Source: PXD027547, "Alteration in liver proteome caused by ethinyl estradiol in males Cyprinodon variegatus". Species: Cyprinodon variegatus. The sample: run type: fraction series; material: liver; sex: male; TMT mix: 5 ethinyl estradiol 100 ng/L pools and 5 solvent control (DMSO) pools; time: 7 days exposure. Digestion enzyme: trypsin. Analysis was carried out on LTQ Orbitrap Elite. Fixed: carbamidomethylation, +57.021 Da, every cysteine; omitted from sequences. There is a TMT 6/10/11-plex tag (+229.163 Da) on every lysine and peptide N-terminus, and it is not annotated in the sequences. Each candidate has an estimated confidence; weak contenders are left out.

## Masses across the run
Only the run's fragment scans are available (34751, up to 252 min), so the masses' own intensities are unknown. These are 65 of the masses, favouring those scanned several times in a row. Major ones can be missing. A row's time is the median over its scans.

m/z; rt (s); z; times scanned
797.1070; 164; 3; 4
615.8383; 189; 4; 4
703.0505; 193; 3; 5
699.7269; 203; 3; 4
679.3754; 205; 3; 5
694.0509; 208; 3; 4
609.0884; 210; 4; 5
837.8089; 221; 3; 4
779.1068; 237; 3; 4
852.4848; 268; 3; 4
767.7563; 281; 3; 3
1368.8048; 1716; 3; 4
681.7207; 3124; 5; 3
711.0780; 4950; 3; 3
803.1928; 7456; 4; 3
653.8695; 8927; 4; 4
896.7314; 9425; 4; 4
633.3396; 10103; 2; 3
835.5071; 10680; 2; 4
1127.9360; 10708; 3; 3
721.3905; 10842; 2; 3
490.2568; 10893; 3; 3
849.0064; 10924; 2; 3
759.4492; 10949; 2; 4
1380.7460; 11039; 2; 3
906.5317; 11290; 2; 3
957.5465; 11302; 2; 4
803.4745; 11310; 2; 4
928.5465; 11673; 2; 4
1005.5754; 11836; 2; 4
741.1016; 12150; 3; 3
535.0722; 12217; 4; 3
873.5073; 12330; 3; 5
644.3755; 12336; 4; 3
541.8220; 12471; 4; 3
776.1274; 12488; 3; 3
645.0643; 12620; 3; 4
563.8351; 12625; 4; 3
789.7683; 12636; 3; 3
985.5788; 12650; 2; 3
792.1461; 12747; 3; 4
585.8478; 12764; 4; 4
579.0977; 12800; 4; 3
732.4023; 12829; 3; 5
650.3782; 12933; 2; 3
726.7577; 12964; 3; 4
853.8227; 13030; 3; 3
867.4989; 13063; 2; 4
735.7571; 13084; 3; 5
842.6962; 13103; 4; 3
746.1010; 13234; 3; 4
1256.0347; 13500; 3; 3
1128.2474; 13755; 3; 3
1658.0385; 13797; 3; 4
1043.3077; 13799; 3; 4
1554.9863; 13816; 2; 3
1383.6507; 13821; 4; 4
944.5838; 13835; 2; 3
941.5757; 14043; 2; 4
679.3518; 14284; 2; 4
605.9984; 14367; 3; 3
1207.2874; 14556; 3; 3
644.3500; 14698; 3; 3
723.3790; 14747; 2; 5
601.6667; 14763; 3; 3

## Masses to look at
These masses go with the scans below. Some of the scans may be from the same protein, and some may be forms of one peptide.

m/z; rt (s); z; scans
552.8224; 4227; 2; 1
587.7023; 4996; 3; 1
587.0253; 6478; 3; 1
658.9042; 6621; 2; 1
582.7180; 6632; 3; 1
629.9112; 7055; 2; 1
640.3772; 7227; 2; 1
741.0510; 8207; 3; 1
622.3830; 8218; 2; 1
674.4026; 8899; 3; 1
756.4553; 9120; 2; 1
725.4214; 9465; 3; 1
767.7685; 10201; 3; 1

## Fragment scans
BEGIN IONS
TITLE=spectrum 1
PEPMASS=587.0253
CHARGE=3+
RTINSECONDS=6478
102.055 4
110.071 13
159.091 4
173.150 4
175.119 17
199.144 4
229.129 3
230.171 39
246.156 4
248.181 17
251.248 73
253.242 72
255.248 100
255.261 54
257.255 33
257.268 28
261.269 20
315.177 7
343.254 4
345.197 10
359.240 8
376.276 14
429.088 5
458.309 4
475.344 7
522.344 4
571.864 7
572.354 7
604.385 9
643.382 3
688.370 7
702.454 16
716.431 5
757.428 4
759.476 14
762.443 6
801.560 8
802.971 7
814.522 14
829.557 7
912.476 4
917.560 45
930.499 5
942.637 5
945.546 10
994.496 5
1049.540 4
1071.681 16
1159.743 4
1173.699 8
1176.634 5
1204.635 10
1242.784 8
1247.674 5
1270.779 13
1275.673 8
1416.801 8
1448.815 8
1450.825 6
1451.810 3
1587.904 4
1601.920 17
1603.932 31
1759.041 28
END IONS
Top candidate: LKELEAQLNSR [55%]
Peak identities: intact tag (230.171) | precursor (1759.041) | y1 (175.119) | b5 (1071.681) | b7 (1270.779) | y10 (1416.801) | a7 (1242.784) | a3 (801.560) | y6 (688.370) | b6 2+ (571.864) | b3 (829.557) | b4 (942.637) | y8 (930.499) | E immonium (102.055) | b1 (343.254)

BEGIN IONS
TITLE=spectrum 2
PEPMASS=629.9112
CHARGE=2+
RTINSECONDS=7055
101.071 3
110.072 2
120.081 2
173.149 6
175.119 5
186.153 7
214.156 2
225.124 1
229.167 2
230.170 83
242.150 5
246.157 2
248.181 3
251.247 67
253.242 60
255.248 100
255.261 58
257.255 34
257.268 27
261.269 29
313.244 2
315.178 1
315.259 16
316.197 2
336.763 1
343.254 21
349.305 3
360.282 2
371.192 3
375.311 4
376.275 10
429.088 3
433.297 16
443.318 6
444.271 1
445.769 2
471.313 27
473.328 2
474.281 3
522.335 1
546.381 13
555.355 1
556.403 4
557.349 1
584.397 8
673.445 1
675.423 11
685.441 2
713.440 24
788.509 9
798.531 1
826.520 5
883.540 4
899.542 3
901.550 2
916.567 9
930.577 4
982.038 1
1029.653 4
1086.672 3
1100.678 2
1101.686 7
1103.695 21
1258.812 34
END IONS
Top candidate: LQLELGK [50%] / LQIELGK [50%]
Peak identities for the first candidate: intact tag (230.170) | precursor (1258.812) | b2 (471.313) | b4 (713.440) | b1 (343.254) | a1 (315.259) | y2 (433.297) | y3 (546.381) | y4 (675.423) | y1 (376.275) | y5 (788.509) | y6 (916.567) | b3 (584.397) | a2 (443.318) | b5 (826.520) | b6 (883.540) | a3 (556.403) | QLE internal (371.192) | Q immonium (101.071) | y6-NH3 (899.542) | a4 (685.441) | a5 (798.531)

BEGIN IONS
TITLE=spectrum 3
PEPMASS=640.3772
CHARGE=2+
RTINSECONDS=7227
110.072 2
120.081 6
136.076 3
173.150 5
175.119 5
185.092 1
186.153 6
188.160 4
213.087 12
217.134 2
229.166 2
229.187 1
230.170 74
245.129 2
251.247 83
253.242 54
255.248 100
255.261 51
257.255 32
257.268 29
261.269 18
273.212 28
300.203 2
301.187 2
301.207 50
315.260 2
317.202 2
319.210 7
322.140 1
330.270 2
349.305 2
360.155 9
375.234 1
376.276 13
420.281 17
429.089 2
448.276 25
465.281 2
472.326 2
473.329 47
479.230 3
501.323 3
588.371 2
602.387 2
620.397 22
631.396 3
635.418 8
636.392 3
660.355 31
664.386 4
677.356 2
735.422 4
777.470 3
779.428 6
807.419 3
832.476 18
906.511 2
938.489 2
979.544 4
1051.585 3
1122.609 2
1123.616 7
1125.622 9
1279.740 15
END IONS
Top candidate: AFPDFPK [99%]
Peak identities: intact tag (230.170) | b1 (301.207) | y2 (473.329) | b4 (660.355) | a1 (273.212) | b2 (448.276) | y3 (620.397) | y5 (832.476) | a2 (420.281) | precursor (1279.740) | y1 (376.276) | FPD internal (360.155) | F immonium (120.081) | a5 (779.428) | y4 (735.422) | y6 (979.544) | b5 (807.419) | y3-H2O (602.387)

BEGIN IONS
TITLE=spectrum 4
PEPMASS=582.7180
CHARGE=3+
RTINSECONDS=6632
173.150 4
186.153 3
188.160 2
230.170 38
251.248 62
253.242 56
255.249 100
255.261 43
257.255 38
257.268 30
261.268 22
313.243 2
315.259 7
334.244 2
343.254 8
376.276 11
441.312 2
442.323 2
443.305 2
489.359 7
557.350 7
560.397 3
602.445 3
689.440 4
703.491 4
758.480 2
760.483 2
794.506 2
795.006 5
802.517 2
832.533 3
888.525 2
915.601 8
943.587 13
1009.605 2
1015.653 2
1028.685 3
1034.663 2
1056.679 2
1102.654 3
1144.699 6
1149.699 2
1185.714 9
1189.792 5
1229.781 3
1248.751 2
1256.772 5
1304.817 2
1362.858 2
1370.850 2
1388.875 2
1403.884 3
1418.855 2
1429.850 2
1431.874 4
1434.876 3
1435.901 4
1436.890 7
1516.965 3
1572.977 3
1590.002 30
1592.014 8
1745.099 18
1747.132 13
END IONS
Top candidate: LVDKETLLK [90%]
Peak identities: intact tag (230.170) | y1 (376.276) | b1 (343.254) | a1 (315.259) | b3 (557.350) | y2 (489.359) | b6 (1144.699) | y6 (1189.792) | y4 (703.491) | y8 (1403.884) | y3 (602.445) | y5 (832.533) | b2 (442.323) | y7 (1304.817)

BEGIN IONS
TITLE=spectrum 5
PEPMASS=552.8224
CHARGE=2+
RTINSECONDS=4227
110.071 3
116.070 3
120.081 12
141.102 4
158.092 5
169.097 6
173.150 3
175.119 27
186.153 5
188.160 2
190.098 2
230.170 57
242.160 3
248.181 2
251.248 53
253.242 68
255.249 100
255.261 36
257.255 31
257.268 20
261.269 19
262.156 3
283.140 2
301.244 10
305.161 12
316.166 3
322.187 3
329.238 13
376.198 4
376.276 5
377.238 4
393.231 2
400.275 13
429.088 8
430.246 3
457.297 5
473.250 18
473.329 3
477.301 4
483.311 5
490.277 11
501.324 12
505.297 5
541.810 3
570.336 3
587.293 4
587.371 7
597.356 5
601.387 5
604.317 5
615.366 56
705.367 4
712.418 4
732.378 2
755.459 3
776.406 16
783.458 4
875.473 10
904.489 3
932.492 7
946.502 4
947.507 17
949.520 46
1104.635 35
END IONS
Top candidate: VATNPAFR [99%]
Peak identities: intact tag (230.170) | b4 (615.366) | precursor (1104.635) | y1 (175.119) | y4-NH3 (473.250) | y7 (776.406) | b1 (329.238) | b2 (400.275) | y2-NH3 (305.161) | F immonium (120.081) | b3 (501.324) | y4 (490.277) | a1 (301.244) | a4 (587.371) | y5 (604.317) | b3-H2O (483.311) | y1-NH3 (158.092) | b4-H2O (597.356) | b6 (783.458) | y6 (705.367) | y3-NH3 (376.198) | y5-NH3 (587.293) | b5 (712.418) | y2 (322.187) | PAF internal (316.166) | a3 (473.329) | a6 (755.459) | NPA internal (283.140)

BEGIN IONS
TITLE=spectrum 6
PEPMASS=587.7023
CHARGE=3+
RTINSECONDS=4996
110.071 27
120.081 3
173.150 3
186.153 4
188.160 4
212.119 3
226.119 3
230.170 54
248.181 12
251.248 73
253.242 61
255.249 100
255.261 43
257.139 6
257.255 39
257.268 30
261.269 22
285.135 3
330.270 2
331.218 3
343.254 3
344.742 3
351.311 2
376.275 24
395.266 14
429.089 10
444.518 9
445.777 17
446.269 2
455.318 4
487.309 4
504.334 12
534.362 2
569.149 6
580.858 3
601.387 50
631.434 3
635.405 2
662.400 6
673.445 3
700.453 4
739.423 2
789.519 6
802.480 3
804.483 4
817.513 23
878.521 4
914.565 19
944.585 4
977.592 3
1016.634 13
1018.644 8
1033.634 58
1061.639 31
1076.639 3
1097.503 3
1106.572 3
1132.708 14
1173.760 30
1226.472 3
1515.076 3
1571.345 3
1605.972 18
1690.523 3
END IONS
Top candidate: TKEPFVPQK [99%]
Peak identities: intact tag (230.170) | y3 (601.387) | b5 (1061.639) | y1 (376.275) | b3 (817.513) | b4 (914.565) | y2 (504.334) | a3 (789.519) | y6 (944.585) | y2-NH3 (487.309) | y4 (700.453) | F immonium (120.081) | b2 2+ (344.742) | b1 (331.218) | b6 2+ (580.858)

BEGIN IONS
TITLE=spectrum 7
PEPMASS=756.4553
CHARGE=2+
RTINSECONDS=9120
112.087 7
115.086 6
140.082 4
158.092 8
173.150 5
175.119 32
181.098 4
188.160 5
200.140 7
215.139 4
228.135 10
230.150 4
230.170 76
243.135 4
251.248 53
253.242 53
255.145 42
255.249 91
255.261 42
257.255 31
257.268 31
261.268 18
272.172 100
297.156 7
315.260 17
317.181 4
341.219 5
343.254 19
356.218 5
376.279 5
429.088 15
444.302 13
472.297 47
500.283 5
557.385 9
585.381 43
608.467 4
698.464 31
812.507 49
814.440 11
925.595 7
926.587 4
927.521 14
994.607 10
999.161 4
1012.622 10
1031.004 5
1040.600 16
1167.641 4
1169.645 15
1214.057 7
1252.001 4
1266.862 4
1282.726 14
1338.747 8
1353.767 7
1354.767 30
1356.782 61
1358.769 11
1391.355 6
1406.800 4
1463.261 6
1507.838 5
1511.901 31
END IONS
Top candidate: LELLNLSVEPR [99%]
Peak identities: y2 (272.172) | intact tag (230.170) | b5 (812.507) | b2 (472.297) | b3 (585.381) | y2-NH3 (255.145) | y1 (175.119) | precursor (1511.901) | b4 (698.464) | b1 (343.254) | a1 (315.260) | y9 (1040.600) | y10 (1169.645) | y8 (927.521) | a2 (444.302) | y7 (814.440) | b7 (1012.622) | b7-H2O (994.607) | LN internal (228.135) | a3 (557.385) | y1-NH3 (158.092) | b6 (925.595) | R-NH3 immonium (112.087) | LN-CO internal (200.140) | ELL internal (356.218) | LLN internal (341.219) | y4 (500.283) | EL internal (243.135) | EL-CO internal (215.139)

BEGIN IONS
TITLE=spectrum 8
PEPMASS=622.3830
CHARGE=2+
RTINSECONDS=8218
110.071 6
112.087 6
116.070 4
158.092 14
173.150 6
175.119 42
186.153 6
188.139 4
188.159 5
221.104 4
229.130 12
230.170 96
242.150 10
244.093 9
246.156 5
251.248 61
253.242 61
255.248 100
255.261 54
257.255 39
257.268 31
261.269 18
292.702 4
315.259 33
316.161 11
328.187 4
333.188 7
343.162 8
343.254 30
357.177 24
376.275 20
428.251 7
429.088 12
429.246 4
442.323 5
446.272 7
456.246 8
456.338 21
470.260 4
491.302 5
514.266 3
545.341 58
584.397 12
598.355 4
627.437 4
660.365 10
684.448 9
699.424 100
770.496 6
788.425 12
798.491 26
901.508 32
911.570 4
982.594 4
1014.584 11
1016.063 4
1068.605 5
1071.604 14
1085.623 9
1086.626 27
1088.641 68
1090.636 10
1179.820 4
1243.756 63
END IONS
Top candidate: ILQDVLSAR [99%]
Peak identities: b4 (699.424) | intact tag (230.170) | precursor (1243.756) | y5 (545.341) | y1 (175.119) | a1 (315.259) | y8 (901.508) | b1 (343.254) | b5 (798.491) | LQD internal (357.177) | b2 (456.338) | y1-NH3 (158.092) | y2-NH3 (229.130) | b3 (584.397) | y7 (788.425) | y3-NH3 (316.161) | y6 (660.365) | LQDV internal (456.246) | QDV internal (343.162) | y4 (446.272) | y3 (333.188) | R-NH3 immonium (112.087) | a5 (770.496) | y2 (246.156) | DVL internal (328.187) | b6 (911.570) | y4-NH3 (429.246)

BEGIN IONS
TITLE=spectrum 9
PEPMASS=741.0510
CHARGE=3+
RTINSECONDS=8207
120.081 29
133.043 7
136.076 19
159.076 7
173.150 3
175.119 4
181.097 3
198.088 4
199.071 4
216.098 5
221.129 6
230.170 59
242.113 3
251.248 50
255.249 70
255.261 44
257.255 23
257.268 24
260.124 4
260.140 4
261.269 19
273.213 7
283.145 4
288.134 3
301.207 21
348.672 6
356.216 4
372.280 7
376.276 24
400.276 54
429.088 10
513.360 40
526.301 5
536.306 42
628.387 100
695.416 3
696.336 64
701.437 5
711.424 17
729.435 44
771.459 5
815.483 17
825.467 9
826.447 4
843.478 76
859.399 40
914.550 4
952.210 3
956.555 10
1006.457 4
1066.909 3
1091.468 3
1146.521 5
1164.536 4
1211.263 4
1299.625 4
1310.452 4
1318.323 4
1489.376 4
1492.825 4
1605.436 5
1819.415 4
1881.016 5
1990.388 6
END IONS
Top candidate: AVIDTNLTGTFYCCK [99%]
Peak identities: b4 (628.387) | b6 (843.478) | y3 (696.336) | intact tag (230.170) | b2 (400.276) | b5 (729.435) | y2 (536.306) | b3 (513.360) | y4 (859.399) | F immonium (120.081) | y1 (376.276) | b1 (301.207) | Y immonium (136.076) | b5-H2O (711.424) | a6 (815.483) | b7 (956.555) | b6-H2O (825.467) | a2 (372.280) | C(cam) immonium (133.043) | TG internal (159.076) | a1 (273.213) | y3 2+ (348.672) | y7-H2O (1146.521) | a5 (701.437) | TN internal (216.098) | b6-NH3 (826.447) | TN-H2O internal (198.088) | y7 (1164.536) | y2-NH3 2+ (260.140) | TGT internal (260.124) | TGT-H2O internal (242.113)

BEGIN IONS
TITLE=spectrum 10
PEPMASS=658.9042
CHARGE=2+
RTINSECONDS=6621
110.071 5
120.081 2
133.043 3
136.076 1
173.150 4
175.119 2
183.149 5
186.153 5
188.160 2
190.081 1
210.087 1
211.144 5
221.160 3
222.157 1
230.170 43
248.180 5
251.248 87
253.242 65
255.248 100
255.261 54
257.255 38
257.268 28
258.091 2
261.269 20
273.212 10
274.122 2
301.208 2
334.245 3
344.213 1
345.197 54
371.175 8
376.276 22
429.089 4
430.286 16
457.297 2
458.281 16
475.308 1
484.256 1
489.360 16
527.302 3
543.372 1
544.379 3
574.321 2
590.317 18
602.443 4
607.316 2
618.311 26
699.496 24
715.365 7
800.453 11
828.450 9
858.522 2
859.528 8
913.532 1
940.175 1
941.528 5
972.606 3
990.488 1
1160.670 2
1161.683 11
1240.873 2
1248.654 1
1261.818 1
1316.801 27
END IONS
Top candidate: DICPILK [99%]
Peak identities: b1 (345.197) | intact tag (230.170) | precursor (1316.801) | b3 (618.311) | y4 (699.496) | y1 (376.276) | a3 (590.317) | b2 (458.281) | y2 (489.360) | a2 (430.286) | a5 (800.453) | b5 (828.450) | y5 (859.528) | ICP internal (371.175) | b4 (715.365) | b6 (941.528) | y3 (602.443) | C(cam) immonium (133.043) | y6 (972.606) | ICPI internal (484.256) | a6 (913.532)

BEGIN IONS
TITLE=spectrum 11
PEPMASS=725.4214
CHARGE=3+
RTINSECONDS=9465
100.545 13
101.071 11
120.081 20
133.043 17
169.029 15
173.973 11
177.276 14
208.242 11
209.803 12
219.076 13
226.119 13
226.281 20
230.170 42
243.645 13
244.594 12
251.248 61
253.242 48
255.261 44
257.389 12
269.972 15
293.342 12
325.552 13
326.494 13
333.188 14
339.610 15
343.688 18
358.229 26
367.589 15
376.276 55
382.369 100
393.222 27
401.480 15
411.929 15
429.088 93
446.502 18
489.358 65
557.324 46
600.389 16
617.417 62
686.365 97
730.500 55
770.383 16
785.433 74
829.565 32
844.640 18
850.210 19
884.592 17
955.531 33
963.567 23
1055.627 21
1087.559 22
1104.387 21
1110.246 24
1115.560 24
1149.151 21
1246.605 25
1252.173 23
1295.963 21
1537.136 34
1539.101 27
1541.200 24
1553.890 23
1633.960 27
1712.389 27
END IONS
Top candidate: QQAEVLGCMVVIQLK [99%]
Peak identities: b4 (686.365) | b5 (785.433) | y2 (489.358) | y3 (617.417) | y1 (376.276) | y4 (730.500) | b3 (557.324) | intact tag (230.170) | b7 (955.531) | y5 (829.565) | b1 (358.229) | b9 (1246.605) | b8 (1115.560) | C(cam) immonium (133.043) | y3-NH3 (600.389) | Q immonium (101.071)

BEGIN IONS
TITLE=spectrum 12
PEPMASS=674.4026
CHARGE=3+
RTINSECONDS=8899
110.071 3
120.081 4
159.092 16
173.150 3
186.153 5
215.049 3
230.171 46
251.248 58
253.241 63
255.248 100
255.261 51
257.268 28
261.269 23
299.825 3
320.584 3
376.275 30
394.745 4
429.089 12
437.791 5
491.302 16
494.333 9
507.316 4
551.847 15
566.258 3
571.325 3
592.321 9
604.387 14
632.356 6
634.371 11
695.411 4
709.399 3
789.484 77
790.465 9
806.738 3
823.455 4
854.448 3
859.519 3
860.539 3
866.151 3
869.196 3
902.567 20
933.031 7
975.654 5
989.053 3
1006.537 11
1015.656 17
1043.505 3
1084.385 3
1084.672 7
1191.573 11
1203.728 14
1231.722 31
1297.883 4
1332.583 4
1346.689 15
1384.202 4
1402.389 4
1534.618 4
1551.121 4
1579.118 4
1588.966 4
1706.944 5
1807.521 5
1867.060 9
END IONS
Top candidate: SKDLLSEWLDK [99%]
Peak identities: b3 (789.484) | intact tag (230.171) | b7 (1231.722) | y1 (376.275) | b4 (902.567) | b5 (1015.656) | y2 (491.302) | W immonium (159.092) | b6 2+ (551.847) | a7 (1203.728) | y3 (604.387) | y6 (1006.537) | y4 (790.465) | b6-H2O (1084.672) | b10 2+ (823.455) | b8 2+ (709.399)

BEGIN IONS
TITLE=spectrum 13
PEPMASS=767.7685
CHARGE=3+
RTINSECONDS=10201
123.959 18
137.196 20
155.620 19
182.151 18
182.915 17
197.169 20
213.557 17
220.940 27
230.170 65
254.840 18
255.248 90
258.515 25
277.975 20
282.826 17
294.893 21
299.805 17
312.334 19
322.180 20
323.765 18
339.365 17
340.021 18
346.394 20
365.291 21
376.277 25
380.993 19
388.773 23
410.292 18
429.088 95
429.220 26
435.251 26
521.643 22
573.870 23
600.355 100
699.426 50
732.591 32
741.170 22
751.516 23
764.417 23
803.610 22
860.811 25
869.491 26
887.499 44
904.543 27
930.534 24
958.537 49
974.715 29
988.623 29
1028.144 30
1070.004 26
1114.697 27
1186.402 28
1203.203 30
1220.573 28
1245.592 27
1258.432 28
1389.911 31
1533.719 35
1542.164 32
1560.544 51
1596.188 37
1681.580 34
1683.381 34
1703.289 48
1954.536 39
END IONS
Top candidate: LDAAVTSALQPLQGAMEK [70%]
Peak identities: b4 (600.355) | intact tag (230.170) | b5 (699.426) | b8 (958.537) | b7 (887.499) | b7-H2O (869.491) | y1 (376.277) | y5 (764.417)

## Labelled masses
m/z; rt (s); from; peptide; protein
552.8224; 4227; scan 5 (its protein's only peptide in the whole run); VATNPAFR; Atlastin 3 (A0A3Q2G1F7) (rests on one peptide)
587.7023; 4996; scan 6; TKEPFVPQK; Cysteine--tRNA ligase, cytoplasmic (A0A3Q2GJB7)
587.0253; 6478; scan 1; LKELEAQLNSR (uncertain); Lamin B1 (A0A3Q2D1P1), if the peptide is right
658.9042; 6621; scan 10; DICPILK; Adenine phosphoribosyltransferase (A0A3Q2CGX3)
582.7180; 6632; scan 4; LVDKETLLK; Cysteine--tRNA ligase, cytoplasmic (A0A3Q2GJB7)
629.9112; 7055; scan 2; LQLELGK (I or L uncertain); Lamin B1 (A0A3Q2D1P1)
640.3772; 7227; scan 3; AFPDFPK; Adenine phosphoribosyltransferase (A0A3Q2CGX3)
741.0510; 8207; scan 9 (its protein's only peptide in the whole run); AVIDTNLTGTFYCCK; Peroxisomal trans-2-enoyl-CoA reductase (A0A3Q2E876) (rests on one peptide)
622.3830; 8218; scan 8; ILQDVLSAR; Cysteine--tRNA ligase, cytoplasmic (A0A3Q2GJB7)
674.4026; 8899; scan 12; SKDLLSEWLDK; Cysteine--tRNA ligase, cytoplasmic (A0A3Q2GJB7)
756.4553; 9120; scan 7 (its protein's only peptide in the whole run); LELLNLSVEPR; Methionine adenosyltransferase 2 subunit beta (A0A3Q2D0W7) (rests on one peptide)
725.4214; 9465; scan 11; QQAEVLGCMVVIQLK; Adenine phosphoribosyltransferase (A0A3Q2CGX3)
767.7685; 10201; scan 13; LDAAVTSALQPLQGAMEK (uncertain); Cysteine--tRNA ligase, cytoplasmic (A0A3Q2GJB7), if the peptide is right

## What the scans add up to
- Scans 3, 10 and 11: 3 peptides of Adenine phosphoribosyltransferase (A0A3Q2CGX3). These scans cover residues 18-24, 31-37 and 148-162 of its 181 residues.
- Scans 4, 6, 8 and 12: 4 peptides of Cysteine--tRNA ligase, cytoplasmic (A0A3Q2GJB7). These scans cover residues 131-139, 218-226, 283-293 and 732-740 of its 837 residues. Scan 13 may belong here too.